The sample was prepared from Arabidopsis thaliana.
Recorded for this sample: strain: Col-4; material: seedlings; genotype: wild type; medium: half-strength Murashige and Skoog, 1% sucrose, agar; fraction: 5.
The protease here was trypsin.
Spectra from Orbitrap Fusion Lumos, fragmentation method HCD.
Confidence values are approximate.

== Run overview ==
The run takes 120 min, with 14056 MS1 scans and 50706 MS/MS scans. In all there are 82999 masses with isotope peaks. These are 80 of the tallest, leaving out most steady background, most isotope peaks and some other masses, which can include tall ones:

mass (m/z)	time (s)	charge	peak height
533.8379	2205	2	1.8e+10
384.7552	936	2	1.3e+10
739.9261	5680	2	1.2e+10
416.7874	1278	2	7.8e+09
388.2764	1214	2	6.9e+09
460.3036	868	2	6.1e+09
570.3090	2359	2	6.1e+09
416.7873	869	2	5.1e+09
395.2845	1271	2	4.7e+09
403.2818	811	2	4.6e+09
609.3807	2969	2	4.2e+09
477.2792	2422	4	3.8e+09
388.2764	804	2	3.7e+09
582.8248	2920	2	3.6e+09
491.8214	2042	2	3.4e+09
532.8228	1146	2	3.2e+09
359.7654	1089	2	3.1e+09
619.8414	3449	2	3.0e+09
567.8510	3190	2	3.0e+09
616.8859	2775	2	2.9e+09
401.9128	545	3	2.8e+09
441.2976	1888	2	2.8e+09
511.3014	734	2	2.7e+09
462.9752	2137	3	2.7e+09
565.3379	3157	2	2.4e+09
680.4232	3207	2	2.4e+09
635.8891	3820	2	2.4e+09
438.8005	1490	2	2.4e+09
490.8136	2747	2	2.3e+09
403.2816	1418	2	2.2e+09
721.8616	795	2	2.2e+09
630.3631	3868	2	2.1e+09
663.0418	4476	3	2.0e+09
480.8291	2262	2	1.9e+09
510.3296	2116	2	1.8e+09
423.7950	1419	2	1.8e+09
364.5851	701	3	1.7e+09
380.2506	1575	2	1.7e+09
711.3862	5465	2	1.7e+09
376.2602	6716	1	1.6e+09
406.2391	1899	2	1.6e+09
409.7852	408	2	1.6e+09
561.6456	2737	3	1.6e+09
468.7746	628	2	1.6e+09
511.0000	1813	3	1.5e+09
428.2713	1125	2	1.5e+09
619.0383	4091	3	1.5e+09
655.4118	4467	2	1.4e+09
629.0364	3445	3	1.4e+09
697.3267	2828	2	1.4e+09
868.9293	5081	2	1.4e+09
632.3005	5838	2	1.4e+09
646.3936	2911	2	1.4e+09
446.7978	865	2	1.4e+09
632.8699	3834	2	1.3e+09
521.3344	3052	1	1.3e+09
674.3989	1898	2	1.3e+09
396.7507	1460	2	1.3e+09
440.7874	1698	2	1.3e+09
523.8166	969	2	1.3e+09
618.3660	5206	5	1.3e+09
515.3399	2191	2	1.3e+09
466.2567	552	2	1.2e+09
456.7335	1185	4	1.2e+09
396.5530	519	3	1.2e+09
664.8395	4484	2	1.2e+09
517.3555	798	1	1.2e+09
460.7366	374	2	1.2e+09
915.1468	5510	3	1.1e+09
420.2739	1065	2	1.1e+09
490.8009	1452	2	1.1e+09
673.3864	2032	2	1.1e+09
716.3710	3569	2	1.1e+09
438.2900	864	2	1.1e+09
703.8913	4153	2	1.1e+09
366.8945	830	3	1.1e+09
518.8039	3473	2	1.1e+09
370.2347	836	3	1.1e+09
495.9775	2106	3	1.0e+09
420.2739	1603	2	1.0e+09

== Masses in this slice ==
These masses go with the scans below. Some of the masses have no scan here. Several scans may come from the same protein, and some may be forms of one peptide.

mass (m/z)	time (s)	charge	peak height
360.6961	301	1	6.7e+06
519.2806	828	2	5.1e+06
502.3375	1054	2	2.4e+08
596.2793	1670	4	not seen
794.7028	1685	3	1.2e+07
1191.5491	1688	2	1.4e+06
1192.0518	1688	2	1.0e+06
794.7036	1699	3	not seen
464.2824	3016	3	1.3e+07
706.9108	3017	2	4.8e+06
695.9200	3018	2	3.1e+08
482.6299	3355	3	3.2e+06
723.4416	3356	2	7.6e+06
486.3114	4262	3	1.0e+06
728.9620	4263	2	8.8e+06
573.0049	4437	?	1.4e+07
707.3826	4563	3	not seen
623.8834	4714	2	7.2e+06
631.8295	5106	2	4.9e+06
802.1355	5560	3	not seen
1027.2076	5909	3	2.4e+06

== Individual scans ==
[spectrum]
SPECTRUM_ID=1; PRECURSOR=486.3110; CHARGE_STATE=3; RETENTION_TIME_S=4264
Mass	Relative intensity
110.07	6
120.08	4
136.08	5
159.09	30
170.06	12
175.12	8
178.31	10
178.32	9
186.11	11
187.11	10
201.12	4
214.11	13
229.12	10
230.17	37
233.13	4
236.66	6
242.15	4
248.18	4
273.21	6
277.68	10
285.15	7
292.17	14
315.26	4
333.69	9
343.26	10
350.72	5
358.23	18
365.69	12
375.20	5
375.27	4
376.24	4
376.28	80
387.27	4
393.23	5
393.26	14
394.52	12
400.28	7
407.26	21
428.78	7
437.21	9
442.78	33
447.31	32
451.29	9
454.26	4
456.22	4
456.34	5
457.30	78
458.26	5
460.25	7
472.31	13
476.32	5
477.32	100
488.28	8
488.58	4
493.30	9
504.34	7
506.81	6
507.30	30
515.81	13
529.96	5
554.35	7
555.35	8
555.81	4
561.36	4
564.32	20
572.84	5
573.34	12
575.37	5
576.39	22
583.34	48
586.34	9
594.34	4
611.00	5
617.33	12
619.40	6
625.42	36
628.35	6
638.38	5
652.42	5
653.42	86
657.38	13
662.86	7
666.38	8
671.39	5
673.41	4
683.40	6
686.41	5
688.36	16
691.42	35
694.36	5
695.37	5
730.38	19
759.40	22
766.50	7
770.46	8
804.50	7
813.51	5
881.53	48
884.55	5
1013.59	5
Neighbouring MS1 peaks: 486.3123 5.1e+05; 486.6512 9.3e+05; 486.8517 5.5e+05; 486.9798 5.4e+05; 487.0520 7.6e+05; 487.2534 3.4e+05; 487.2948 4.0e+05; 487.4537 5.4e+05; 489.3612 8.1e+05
Candidates:
1. (+229.16)-IGGPVLDVTK(+229.16) - near certain, 99%
Annotation:
mz,ion
477.32,y2
653.42,b5
376.28,y1
457.30,b3
881.53,b7
230.17,whole tag
625.42,a5
691.42,y4
576.39,y3
343.26,b1
554.35,b4
804.50,y5
400.28,b2
766.50,b6
673.41,y4-H2O
315.26,a1
Likely co-fragmented peptide: (+229.16)-EVQALILSPTR (3+, m/z 485.96): y1 175.12, y4 460.25, y5 573.34, b3 586.34, b4 657.38, b5 770.46

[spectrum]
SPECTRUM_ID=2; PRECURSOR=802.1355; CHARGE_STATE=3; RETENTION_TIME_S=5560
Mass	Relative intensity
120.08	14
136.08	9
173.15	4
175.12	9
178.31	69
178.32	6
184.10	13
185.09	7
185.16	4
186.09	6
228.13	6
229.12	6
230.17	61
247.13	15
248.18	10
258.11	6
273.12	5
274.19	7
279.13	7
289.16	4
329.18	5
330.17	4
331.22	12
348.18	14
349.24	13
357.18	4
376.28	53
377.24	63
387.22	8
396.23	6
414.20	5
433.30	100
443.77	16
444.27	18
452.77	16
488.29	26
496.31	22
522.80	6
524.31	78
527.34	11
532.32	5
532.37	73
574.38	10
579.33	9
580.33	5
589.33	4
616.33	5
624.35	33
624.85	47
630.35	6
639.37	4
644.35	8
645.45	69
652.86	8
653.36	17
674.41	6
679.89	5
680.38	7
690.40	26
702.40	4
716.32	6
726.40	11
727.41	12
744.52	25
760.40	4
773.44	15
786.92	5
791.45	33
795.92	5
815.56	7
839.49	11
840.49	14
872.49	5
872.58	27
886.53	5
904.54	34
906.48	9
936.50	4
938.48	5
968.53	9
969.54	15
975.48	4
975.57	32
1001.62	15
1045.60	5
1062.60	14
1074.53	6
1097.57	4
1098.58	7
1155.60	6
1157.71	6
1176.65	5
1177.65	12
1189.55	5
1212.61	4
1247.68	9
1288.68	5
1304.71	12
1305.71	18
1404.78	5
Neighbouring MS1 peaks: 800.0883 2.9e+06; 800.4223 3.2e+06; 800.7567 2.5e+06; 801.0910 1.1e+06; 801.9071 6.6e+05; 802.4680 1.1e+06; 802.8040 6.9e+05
Candidates:
1. (+229.16)-TPVYTIASNAGVEGAVIVGK(+229.16) - near certain, 99%
Annotation:
mz,ion
433.30,y2
532.37,y3
645.45,y4
230.17,whole tag
376.28,y1
904.54,b6
791.45,b5
975.57,b7
872.58,y7
690.40,b4
744.52,y5
1305.71,b11 isotope
773.44,b5-H2O
1001.62,y8
1062.60,b8
1304.71,b11
331.22,b1
527.34,b3
136.08,imm. Y
1247.68,b10
815.56,y6
258.11,internal EGA
1157.71,y10
228.13,internal AGV
273.12,internal ASN
1176.65,b9
886.53,b6-H2O
357.18,internal AGVE

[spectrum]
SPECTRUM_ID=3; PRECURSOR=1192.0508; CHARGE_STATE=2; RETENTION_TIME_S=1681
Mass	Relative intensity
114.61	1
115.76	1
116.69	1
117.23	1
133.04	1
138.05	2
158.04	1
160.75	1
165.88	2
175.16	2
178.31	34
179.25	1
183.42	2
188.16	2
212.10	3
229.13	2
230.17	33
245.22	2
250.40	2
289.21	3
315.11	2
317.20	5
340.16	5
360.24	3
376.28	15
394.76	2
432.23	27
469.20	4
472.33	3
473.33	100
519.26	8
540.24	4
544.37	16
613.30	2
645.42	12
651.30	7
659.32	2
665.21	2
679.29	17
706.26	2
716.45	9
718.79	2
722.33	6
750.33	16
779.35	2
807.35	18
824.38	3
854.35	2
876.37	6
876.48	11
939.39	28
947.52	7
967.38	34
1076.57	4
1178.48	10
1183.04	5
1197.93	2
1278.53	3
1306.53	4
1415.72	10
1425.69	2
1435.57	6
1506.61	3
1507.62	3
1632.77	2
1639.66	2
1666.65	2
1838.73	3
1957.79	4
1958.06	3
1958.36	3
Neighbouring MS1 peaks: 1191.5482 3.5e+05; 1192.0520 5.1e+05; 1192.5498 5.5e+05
Candidates:
1. (+229.16)-SDSC(+57.02)AGC(+57.02)PNQEAC(+57.02)ATAPK(+229.16) as its M+1 isotope - near certain, 99%
Annotation:
mz,ion
473.33,y2
967.38,b7
230.17,whole tag
939.39,a7
432.23,b2
807.35,b6
679.29,b4
544.37,y3
750.33,b5
376.28,y1
645.42,y4
876.48,y6
1415.72,y11
1178.48,b9
716.45,y5
519.26,b3
651.30,a4
947.52,y7
722.33,a5
1435.57,b11
1183.04,precursor-NH3++
340.16,internal PNQ
317.20,b1
469.20,internal PNQE
1076.57,y8
540.24,internal PNQEA
1306.53,b10
1507.62,b12 isotope
212.10,internal PN
1506.61,b12
1838.73,b15
289.21,a1
1632.77,y13
1666.65,b13
315.11,internal GC(+57.02)P
133.04,imm. C(cam)

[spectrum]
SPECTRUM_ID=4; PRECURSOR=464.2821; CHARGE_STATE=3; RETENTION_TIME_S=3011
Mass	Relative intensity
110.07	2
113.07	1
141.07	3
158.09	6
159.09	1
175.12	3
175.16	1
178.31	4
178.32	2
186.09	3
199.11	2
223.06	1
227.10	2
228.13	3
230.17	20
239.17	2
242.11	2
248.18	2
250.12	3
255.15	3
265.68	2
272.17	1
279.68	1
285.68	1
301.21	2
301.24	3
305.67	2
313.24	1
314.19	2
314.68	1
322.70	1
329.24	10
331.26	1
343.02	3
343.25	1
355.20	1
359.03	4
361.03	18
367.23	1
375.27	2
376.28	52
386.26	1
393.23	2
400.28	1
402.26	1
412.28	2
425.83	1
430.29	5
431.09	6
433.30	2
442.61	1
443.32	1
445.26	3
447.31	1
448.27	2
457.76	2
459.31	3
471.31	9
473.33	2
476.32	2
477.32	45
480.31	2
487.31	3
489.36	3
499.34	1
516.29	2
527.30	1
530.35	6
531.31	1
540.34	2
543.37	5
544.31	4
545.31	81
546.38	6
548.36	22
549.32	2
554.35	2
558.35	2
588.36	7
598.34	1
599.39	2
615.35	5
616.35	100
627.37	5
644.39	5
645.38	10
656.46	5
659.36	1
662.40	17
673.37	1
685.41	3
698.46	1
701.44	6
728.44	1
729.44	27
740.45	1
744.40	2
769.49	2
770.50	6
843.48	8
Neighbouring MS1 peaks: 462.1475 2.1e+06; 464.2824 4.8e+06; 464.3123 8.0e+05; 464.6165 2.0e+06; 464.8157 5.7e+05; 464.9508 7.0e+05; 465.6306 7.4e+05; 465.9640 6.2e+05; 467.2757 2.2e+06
Candidates:
1. (+229.16)-VTDALNATK(+229.16) - near certain, 99%
Annotation:
mz,ion
616.35,b4
545.31,b3
376.28,y1
477.32,y2
729.44,b5
548.36,y3
230.17,whole tag
662.40,y4
329.24,b1
645.38,y4-NH3
843.48,b6
588.36,a4
158.09,internal NA-CO
701.44,a5
530.35,y3-H2O
430.29,b2
644.39,y4-H2O
301.24,a1
459.31,y2-H2O
186.09,internal NA
228.13,internal LN
265.68,y3-H2O++
239.17,y2++
412.28,b2-H2O
598.34,b4-H2O
527.30,b3-H2O
322.70,y4-H2O++

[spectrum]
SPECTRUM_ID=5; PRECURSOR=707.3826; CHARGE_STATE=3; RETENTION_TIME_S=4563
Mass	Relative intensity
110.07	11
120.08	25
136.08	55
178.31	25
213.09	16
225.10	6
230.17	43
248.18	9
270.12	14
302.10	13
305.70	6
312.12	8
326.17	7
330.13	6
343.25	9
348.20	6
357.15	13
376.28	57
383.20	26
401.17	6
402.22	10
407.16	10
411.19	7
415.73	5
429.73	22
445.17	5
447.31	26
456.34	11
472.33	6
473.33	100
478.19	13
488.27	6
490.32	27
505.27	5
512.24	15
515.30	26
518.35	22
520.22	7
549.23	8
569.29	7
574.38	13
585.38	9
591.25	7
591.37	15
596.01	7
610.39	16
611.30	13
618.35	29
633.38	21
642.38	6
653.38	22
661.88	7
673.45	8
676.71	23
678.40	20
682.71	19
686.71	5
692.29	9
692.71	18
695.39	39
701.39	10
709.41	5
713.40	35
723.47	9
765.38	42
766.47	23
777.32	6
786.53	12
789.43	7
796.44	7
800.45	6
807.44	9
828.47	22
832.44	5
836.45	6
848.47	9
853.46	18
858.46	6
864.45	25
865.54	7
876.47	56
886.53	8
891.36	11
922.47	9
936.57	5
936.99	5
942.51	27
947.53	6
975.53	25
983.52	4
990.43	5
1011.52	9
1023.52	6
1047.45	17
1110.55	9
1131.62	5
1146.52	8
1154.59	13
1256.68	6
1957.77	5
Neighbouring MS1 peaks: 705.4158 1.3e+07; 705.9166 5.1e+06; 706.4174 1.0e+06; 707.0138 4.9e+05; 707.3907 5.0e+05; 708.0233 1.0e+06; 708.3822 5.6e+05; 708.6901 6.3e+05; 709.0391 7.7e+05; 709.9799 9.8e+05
Candidates:
1. (+229.16)-LLEQDNPDLGYDAAK(+229.16) - near certain, 99%
Annotation:
mz,ion
376.28,y1
136.08,imm. Y
230.17,whole tag
942.51,b6
447.31,y2
383.20,internal PDLG
518.35,y3
828.47,b5
633.38,y4
853.46,y6
1154.59,b8
456.34,b2
407.16,internal GYDA
585.38,b3
343.25,b1
796.44,y5
326.17,internal PDL

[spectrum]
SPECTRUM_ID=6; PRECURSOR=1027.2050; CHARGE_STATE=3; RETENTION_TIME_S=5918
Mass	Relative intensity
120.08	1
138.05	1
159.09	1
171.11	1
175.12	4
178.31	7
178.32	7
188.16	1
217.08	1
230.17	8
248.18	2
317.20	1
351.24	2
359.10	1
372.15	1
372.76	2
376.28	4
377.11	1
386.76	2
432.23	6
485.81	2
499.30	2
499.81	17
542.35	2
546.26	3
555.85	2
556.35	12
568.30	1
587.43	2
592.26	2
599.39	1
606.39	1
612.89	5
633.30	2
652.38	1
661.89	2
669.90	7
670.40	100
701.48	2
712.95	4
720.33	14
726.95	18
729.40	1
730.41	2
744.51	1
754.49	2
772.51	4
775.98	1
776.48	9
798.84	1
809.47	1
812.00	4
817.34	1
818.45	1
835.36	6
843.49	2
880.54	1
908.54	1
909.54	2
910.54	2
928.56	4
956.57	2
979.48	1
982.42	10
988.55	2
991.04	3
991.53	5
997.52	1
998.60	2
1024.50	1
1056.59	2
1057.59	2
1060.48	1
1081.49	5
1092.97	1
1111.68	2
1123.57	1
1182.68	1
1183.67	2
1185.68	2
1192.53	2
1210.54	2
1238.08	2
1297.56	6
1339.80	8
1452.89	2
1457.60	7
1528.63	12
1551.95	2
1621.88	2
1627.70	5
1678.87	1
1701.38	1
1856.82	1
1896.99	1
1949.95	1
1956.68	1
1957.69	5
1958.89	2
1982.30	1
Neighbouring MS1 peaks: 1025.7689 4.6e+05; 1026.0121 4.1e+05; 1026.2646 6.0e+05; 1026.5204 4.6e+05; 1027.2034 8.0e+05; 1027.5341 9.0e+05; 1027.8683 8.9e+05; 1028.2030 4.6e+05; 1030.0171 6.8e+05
Candidates:
1. (+229.16)-K(+229.16)NAPELLDIVAC(+57.02)SEVFDSSGGGAER - very likely, 90%
Annotation:
mz,ion
670.40,b8++
726.95,b9++
499.81,b5++
720.33,y8
1528.63,y15
556.35,b6++
982.42,y10
776.48,b10++
1339.80,b8
230.17,whole tag
1457.60,y14
835.36,y9
1297.56,y13
1627.70,y16
1081.49,y11
612.89,b7++
772.51,b3
812.00,b11++
175.12,y1
546.26,y6
991.04,b14-H2O++
1210.54,y12
386.76,b3++
1111.68,b6
1452.89,b9
661.89,b8-NH3++
701.48,b2
587.43,b1
351.24,b2++
998.60,b5
1551.95,b10
1238.08,y24-H2O++
633.30,y7
1192.53,y12-H2O
377.11,internal C(+57.02)SE
217.08,internal SE
817.34,y9-H2O
568.30,internal PELLD
359.10,internal C(+57.02)SE-H2O
171.11,internal VA
744.51,a3
120.08,imm. F

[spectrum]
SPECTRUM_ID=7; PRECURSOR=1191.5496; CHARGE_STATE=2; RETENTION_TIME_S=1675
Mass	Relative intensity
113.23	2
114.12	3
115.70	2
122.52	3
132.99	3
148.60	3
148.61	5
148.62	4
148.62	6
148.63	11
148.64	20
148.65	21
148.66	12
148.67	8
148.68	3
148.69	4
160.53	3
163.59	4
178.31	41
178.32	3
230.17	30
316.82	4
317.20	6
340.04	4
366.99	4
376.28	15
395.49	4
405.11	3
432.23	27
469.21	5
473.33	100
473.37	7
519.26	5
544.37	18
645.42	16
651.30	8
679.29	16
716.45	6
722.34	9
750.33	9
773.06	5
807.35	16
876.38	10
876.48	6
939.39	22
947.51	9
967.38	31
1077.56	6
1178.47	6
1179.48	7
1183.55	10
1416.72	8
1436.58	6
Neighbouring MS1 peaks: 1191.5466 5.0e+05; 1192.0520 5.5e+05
Candidates:
1. (+229.16)-SDSC(+57.02)AGC(+57.02)PNQEAC(+57.02)ATAPK(+229.16) - near certain, 99%
Annotation:
mz,ion
473.33,y2
967.38,b7
230.17,whole tag
432.23,b2
939.39,a7
544.37,y3
679.29,b4
807.35,b6
645.42,y4
376.28,y1
750.33,b5
722.34,a5
947.51,y7
651.30,a4
716.45,y5
876.48,y6
317.20,b1
519.26,b3
469.21,internal PNQE

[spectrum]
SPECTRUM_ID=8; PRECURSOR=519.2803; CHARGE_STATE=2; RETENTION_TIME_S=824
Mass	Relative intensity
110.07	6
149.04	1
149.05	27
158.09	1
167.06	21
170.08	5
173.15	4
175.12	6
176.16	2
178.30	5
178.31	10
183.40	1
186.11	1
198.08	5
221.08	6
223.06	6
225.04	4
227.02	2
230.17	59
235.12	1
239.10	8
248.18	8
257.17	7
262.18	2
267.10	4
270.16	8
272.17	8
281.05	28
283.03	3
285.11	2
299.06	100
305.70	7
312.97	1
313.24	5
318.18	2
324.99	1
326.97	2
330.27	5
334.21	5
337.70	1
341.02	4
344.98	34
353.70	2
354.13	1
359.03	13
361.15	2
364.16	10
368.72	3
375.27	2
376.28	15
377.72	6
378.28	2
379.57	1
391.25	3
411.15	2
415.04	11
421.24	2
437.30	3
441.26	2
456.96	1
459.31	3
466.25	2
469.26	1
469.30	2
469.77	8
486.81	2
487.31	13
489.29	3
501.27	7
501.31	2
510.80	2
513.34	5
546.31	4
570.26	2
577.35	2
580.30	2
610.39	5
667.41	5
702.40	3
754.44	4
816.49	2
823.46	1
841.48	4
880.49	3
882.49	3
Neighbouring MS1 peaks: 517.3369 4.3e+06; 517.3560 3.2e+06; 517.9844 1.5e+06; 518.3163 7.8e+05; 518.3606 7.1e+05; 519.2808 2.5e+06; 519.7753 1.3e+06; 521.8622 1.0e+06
Candidates: no reliable match

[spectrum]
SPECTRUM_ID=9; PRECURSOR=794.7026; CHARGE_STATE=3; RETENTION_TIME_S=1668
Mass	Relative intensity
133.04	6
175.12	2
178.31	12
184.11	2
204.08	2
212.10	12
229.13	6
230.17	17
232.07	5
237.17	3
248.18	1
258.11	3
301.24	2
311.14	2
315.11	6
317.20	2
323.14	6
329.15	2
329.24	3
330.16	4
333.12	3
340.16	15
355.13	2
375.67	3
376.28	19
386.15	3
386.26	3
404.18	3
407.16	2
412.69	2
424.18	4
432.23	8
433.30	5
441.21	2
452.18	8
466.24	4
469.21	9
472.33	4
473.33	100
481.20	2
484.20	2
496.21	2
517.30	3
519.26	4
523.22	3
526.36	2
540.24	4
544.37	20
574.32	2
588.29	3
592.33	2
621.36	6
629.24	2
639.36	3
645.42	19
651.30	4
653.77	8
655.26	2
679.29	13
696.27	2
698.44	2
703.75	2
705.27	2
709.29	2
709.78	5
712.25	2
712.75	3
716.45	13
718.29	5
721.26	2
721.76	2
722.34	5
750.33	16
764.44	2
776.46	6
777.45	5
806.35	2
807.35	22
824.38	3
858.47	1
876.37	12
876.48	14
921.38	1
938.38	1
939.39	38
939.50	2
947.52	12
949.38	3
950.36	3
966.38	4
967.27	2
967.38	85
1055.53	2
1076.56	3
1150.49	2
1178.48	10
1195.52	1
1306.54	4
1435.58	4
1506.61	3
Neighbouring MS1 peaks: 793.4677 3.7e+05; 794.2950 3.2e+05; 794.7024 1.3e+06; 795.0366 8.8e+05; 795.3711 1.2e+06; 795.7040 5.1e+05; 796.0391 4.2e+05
The same neutral mass as scan 7, in a different charge state and at about the same time. Shared peaks include that scan's b7, y1, y2, y3, y4, y5, y6 and y7.
Candidates:
1. (+229.16)-SDSC(+57.02)AGC(+57.02)PNQEAC(+57.02)ATAPK(+229.16) - near certain, 99%
Annotation:
mz,ion
473.33,y2
967.38,b7
939.39,a7
807.35,b6
544.37,y3
645.42,y4
376.28,y1
230.17,whole tag
750.33,b5
340.16,internal PNQ
876.48,y6
716.45,y5
679.29,b4
947.52,y7
212.10,internal PN
1178.48,b9
469.21,internal PNQE
432.23,b2
315.11,internal GC(+57.02)P
133.04,imm. C(cam)
722.34,a5
232.07,internal C(+57.02)A
519.26,b3
1435.58,b11
651.30,a4
1306.54,b10
540.24,internal PNQEA
237.17,y2++
1076.56,y8
258.11,internal QE
1506.61,b12
949.38,b7-H2O
333.12,internal C(+57.02)AT
386.15,internal AGC(+57.02)P
329.15,internal QEA
204.08,internal C(+57.02)A-CO
317.20,b1
698.44,y5-H2O
184.11,internal PN-CO
526.36,y3-H2O
311.14,internal QEA-H2O
1150.49,a9
858.47,y6-H2O

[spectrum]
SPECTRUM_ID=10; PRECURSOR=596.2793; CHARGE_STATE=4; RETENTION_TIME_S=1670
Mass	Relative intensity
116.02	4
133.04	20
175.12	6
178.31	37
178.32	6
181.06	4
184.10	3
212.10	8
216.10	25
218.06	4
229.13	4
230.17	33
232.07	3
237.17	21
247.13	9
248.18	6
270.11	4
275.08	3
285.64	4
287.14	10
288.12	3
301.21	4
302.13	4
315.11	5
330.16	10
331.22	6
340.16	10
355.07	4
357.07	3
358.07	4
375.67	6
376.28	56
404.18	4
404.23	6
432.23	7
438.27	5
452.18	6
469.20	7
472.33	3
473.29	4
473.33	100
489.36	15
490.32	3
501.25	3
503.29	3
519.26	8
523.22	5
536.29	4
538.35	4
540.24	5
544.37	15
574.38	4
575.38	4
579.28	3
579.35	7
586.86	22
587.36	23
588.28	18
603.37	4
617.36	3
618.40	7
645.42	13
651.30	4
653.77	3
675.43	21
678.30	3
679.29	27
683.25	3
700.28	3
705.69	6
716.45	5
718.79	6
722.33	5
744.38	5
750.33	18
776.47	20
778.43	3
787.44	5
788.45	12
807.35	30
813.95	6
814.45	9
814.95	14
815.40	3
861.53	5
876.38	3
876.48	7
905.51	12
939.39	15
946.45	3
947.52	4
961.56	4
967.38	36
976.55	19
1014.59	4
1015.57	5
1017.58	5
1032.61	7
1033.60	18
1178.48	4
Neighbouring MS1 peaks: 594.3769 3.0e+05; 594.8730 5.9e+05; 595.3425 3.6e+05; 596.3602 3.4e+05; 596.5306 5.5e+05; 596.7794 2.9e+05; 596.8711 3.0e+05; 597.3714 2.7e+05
Same neutral mass as scan 9, in a different charge state and at about the same time. The peaks in common include that scan's y1, y2, y2++, y3, y4, y5, y6 and y7.
Candidates:
1. (+229.16)-SDSC(+57.02)AGC(+57.02)PNQEAC(+57.02)ATAPK(+229.16) - near certain, 99%
Annotation:
mz,ion
473.33,y2
376.28,y1
967.38,b7
230.17,whole tag
807.35,b6
679.29,b4
237.17,y2++
133.04,imm. C(cam)
750.33,b5
939.39,a7
544.37,y3
645.42,y4
340.16,internal PNQ
519.26,b3
876.48,y6
469.20,internal PNQE
432.23,b2
716.45,y5
540.24,internal PNQEA
722.33,a5
315.11,internal GC(+57.02)P
651.30,a4
947.52,y7
1178.48,b9
700.28,internal PNQEAC(+57.02)
501.25,b3-H2O

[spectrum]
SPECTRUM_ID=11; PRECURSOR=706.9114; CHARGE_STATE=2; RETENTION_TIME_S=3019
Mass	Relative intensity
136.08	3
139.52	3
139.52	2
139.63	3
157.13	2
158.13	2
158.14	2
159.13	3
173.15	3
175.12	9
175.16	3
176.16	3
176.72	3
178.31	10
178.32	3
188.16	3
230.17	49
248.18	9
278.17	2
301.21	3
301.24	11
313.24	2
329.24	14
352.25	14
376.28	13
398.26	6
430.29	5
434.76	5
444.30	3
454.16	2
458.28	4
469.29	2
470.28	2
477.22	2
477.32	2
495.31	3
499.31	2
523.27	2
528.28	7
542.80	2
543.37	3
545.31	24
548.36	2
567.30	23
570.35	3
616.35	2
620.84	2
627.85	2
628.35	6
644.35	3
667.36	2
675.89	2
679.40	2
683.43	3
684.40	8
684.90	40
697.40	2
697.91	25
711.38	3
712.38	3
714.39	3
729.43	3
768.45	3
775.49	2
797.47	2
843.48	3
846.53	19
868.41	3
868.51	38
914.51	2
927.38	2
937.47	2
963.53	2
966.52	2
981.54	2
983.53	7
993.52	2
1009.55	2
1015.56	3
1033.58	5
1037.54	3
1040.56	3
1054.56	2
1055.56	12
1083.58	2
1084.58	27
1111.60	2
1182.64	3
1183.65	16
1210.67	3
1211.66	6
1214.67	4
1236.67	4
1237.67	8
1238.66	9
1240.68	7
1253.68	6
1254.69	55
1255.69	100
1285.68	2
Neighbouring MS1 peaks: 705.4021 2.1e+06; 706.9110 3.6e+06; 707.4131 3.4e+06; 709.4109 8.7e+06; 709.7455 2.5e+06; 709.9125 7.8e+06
Candidates: unidentified

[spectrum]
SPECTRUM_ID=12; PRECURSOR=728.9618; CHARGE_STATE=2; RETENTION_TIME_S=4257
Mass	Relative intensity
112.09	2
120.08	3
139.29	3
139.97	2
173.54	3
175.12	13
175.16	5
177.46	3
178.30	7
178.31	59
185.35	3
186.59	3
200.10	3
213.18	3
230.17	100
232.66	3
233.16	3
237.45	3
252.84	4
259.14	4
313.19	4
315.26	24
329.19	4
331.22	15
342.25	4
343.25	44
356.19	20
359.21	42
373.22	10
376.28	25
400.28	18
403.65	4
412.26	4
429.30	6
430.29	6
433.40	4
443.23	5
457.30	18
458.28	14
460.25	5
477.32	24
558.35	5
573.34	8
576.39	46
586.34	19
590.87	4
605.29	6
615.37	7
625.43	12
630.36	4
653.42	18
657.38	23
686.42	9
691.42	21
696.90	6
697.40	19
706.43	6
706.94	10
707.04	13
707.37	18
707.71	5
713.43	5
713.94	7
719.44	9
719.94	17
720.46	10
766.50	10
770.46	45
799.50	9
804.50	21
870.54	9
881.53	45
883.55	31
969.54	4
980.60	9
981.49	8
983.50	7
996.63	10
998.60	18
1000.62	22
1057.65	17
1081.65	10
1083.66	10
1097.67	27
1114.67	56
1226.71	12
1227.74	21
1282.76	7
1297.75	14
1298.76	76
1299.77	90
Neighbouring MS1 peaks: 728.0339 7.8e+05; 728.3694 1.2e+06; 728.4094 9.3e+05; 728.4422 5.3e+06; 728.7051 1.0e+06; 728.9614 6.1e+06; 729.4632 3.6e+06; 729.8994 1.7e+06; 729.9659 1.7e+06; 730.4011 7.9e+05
The same neutral mass as scan 1, in a different charge state and at about the same time. The peaks in common include that scan's b5, b6, b7, y1, y2, y3, y4 and y5.
Candidates:
1. (+229.16)-IGGPVLDVTK(+229.16) - near certain, 99%
Annotation:
mz,ion
230.17,whole tag
1114.67,y9
576.39,y3
881.53,b7
343.25,b1
376.28,y1
315.26,a1
477.32,y2
1000.62,y7
691.42,y4
804.50,y5
653.42,b5
457.30,b3
400.28,b2
1057.65,y8
625.43,a5
1081.65,b9
766.50,b6
980.60,b8
429.30,a3
Likely co-fragmented peptide: (+229.16)-EVQALILSPTR (2+, m/z 728.44): y1 175.12, y3 373.22, b2 458.28, y4 460.25, y5 573.34, b3 586.34, b4 657.38, y6 686.42, b5 770.46, y7 799.50, y8 870.54, b6 883.55, b7 996.63, y9 998.60, b8 1083.66, y10 1097.67

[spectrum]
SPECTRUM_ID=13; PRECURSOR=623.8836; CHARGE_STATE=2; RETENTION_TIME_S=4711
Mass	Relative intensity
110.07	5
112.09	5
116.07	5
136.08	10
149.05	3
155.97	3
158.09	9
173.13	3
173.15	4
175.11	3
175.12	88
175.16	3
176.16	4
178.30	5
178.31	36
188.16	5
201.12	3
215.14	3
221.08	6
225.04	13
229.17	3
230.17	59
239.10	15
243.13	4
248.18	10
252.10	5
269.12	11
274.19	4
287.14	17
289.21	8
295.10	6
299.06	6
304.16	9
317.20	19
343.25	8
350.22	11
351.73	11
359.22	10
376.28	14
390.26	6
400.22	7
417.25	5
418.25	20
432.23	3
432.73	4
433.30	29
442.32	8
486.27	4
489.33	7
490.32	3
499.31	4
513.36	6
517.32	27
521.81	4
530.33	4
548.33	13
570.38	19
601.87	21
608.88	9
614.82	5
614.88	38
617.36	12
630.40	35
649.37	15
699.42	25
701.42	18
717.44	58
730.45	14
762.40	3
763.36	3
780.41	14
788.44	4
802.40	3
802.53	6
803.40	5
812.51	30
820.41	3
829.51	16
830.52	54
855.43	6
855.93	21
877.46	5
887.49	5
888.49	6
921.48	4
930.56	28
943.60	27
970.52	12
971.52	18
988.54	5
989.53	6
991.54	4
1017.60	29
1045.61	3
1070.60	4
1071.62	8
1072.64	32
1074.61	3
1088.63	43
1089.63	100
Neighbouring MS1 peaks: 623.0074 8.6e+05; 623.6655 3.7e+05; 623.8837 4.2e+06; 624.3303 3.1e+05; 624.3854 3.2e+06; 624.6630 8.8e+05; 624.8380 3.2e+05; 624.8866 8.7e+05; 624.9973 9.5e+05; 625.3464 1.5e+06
Candidates:
1. (+229.16)-STVISLIER - very likely, 95%
Annotation:
mz,ion
175.12,y1
230.17,whole tag
717.44,b5
830.52,b6
614.88,precursor-H2O++
630.40,b4
1072.64,b8
812.51,b6-H2O
930.56,y8
517.32,b3
943.60,b7
699.42,b5-H2O
418.25,b2
317.20,b1
287.14,y2-NH3
829.51,y7
730.45,y6
617.36,y5
158.09,y1-NH3
304.16,y2
289.21,a1
400.22,y3-NH3
489.33,a3
390.26,a2
802.53,a6
417.25,y3
112.09,imm. R-NH3
530.33,y4
243.13,internal IE
499.31,b3-H2O
173.13,internal TV-CO
201.12,internal TV
215.14,internal IE-CO

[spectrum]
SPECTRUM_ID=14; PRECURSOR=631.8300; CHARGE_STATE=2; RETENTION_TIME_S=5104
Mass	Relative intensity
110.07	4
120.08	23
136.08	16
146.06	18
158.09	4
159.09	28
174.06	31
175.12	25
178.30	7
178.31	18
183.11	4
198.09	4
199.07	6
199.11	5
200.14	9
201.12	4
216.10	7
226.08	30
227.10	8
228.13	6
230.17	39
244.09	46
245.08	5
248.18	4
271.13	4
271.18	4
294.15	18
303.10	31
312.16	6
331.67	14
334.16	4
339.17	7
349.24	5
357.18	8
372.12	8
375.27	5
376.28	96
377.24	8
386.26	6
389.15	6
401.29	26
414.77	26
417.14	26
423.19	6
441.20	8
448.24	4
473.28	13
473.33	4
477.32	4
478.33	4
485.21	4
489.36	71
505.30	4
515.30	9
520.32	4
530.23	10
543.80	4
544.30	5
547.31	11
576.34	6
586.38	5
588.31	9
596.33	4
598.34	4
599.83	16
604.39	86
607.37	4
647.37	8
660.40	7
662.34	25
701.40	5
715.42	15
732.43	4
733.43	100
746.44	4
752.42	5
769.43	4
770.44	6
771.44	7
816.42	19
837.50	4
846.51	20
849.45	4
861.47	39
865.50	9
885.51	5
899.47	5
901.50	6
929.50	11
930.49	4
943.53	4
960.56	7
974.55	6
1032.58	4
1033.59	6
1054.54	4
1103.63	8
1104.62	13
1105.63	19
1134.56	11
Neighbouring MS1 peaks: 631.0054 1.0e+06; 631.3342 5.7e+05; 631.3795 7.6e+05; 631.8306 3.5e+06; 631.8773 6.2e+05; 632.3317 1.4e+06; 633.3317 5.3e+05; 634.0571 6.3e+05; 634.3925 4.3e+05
Candidates:
1. (+42.01)-MENLEDLK(+229.16) - near certain, 99%
Annotation:
mz,ion
733.43,y4
376.28,y1
604.39,y3
489.36,y2
230.17,whole tag
303.10,b2
174.06,b1
417.14,b3
846.51,y5
146.06,a1
715.42,y4-H2O
530.23,b4
357.18,internal ENL
960.56,y6
339.17,internal ENL-H2O
389.15,a3
586.38,y3-H2O
943.53,y6-NH3
Likely co-fragmented peptide: (+229.16)-FQAAVDILR (2+, m/z 631.38): y1 175.12, y3 401.29, b2 505.30, b3 576.34, b4 647.37, b5 746.44, b6 861.47, y8 885.51, b7 974.55

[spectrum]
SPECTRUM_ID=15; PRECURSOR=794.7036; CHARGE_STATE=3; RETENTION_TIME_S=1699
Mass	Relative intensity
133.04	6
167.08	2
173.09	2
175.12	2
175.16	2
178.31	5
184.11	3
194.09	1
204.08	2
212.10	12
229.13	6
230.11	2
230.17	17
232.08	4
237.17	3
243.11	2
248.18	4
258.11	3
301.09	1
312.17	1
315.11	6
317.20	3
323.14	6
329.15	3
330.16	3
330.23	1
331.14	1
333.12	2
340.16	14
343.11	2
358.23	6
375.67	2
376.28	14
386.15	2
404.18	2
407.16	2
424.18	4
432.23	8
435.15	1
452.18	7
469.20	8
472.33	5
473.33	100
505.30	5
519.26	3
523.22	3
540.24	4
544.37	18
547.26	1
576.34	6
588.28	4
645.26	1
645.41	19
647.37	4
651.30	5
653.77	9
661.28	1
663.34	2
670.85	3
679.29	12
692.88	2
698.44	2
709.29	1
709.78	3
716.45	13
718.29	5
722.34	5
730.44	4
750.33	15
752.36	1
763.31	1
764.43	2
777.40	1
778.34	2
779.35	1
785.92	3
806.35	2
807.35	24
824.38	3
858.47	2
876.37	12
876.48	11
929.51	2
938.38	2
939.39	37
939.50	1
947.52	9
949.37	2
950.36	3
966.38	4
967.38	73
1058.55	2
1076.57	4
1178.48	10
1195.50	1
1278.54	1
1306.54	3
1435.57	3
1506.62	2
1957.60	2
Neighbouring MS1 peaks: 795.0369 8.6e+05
Same neutral mass as scan 10, in a different charge state and at about the same time. Recurring here: scan 10's y1, y2, y2++, y3, y4, y5, y6 and y7.
Candidates:
1. (+229.16)-SDSC(+57.02)AGC(+57.02)PNQEAC(+57.02)ATAPK(+229.16) - near certain, 99%
Annotation:
mz,ion
473.33,y2
967.38,b7
939.39,a7
807.35,b6
645.41,y4
544.37,y3
230.17,whole tag
750.33,b5
340.16,internal PNQ
376.28,y1
716.45,y5
679.29,b4
212.10,internal PN
876.48,y6
1178.48,b9
947.52,y7
469.20,internal PNQE
432.23,b2
133.04,imm. C(cam)
315.11,internal GC(+57.02)P
722.34,a5
651.30,a4
232.08,internal C(+57.02)A
540.24,internal PNQEA
1076.57,y8
1435.57,b11
1306.54,b10
184.11,internal PN-CO
519.26,b3
317.20,b1
258.11,internal QE
329.15,internal QEA
237.17,y2++
1506.62,b12
243.11,internal NQ
858.47,y6-H2O
204.08,internal C(+57.02)A-CO
333.12,internal C(+57.02)AT
230.11,internal QE-CO
949.37,b7-H2O
698.44,y5-H2O
386.15,internal AGC(+57.02)P
1058.55,y8-H2O
929.51,y7-H2O
173.09,internal AT
1278.54,a10
661.28,b4-H2O
779.35,a6

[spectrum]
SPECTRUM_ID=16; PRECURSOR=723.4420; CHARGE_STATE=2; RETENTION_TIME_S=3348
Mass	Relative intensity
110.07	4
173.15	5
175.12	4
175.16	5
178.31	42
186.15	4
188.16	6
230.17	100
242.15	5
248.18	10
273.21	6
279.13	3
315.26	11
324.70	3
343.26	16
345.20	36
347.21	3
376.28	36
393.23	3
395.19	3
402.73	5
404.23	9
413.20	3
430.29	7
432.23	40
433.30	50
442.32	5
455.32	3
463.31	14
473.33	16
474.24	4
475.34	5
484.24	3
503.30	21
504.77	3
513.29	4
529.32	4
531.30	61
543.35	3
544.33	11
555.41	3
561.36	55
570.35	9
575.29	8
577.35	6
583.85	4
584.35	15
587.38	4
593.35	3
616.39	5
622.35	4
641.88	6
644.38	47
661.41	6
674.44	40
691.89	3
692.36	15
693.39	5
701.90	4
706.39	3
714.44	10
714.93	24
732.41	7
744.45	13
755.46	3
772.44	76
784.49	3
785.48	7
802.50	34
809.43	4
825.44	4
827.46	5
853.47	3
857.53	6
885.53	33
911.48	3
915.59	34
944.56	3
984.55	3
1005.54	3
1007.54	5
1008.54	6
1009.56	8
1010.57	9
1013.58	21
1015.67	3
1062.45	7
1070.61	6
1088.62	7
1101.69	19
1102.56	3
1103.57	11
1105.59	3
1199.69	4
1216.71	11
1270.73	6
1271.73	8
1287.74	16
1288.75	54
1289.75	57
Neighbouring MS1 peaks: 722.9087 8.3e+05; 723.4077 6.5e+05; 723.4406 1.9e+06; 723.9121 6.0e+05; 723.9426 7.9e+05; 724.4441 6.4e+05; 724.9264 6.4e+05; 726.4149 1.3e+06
Candidates:
1. (+229.16)-DSVLQIQGK(+229.16) - near certain, 99%
Annotation:
mz,ion
230.17,whole tag
772.44,b5
531.30,b3
561.36,y3
433.30,y2
644.38,b4
674.44,y4
432.23,b2
345.20,b1
376.28,y1
802.50,y5
915.59,y6
885.53,b6
714.93,precursor-NH3++
503.30,a3
1013.58,b7
1101.69,y8
744.45,a5
544.33,y3-NH3
714.44,precursor-H2O++
404.23,a2
785.48,y5-NH3
857.53,a6
1070.61,b8
242.15,internal LQ
616.39,a4
513.29,b3-H2O
543.35,y3-H2O
Likely co-fragmented peptide: (+229.16)-EDTPNC(+57.02)DVPGFENSK(+229.16) (3+, m/z 723.02): y2 463.31, b2 474.24, b3 575.29, y3 577.35, y4 706.39, y7 1007.54

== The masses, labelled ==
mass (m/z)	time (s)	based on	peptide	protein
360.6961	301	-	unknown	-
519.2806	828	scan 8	unknown	-
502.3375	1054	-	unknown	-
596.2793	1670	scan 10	(+229.16)-SDSC(+57.02)AGC(+57.02)PNQEAC(+57.02)ATAPK(+229.16)	NBP35
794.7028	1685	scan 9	(+229.16)-SDSC(+57.02)AGC(+57.02)PNQEAC(+57.02)ATAPK(+229.16)	NBP35
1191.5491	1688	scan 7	(+229.16)-SDSC(+57.02)AGC(+57.02)PNQEAC(+57.02)ATAPK(+229.16)	NBP35
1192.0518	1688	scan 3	(+229.16)-SDSC(+57.02)AGC(+57.02)PNQEAC(+57.02)ATAPK(+229.16) as its M+1 isotope	NBP35
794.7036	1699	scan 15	(+229.16)-SDSC(+57.02)AGC(+57.02)PNQEAC(+57.02)ATAPK(+229.16)	NBP35
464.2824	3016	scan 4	(+229.16)-VTDALNATK(+229.16)	CPN60 (or a close relative)
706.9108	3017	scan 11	unknown	-
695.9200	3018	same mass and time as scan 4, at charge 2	(+229.16)-VTDALNATK(+229.16)	CPN60 (or a close relative)
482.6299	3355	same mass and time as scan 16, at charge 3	(+229.16)-DSVLQIQGK(+229.16)	CAP1
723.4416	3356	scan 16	(+229.16)-DSVLQIQGK(+229.16)	CAP1
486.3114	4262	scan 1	(+229.16)-IGGPVLDVTK(+229.16)	CAP1
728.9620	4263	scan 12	(+229.16)-IGGPVLDVTK(+229.16)	CAP1
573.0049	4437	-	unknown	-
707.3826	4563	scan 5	(+229.16)-LLEQDNPDLGYDAAK(+229.16)	CPN60 (or a close relative)
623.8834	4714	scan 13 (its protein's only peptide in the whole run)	(+229.16)-STVISLIER	PSD2 (or a close relative) (rests on one peptide)
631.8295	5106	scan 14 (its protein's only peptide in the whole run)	(+42.01)-MENLEDLK(+229.16)	Signal recognition particle receptor subunit beta (A0A5S9Y1P0) (rests on one peptide)
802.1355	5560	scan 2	(+229.16)-TPVYTIASNAGVEGAVIVGK(+229.16)	CPN60
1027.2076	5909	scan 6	(+229.16)-K(+229.16)NAPELLDIVAC(+57.02)SEVFDSSGGGAER	NBP35

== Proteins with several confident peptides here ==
- Scans 1, 12 and 16: 2 peptides of Cyclase-associated protein 1 (CAP1, O65902). These scans cover residues 71-80 and 356-364 of its 476 residues.
- Scans 2, 4 and 5: 3 peptides of Chaperonin CPN60, mitochondrial (CPN60, P29197). These scans cover residues 426-434 and 479-513 of its 577 residues. 2 of the peptides could also come from a close relative.
- Scans 3, 6, 7, 9, 10 and 15: 2 peptides of Cytosolic Fe-S cluster assembly factor NBP35 (NBP35, Q8H1Q2). These scans cover residues 25-42 and 269-293 of its 350 residues.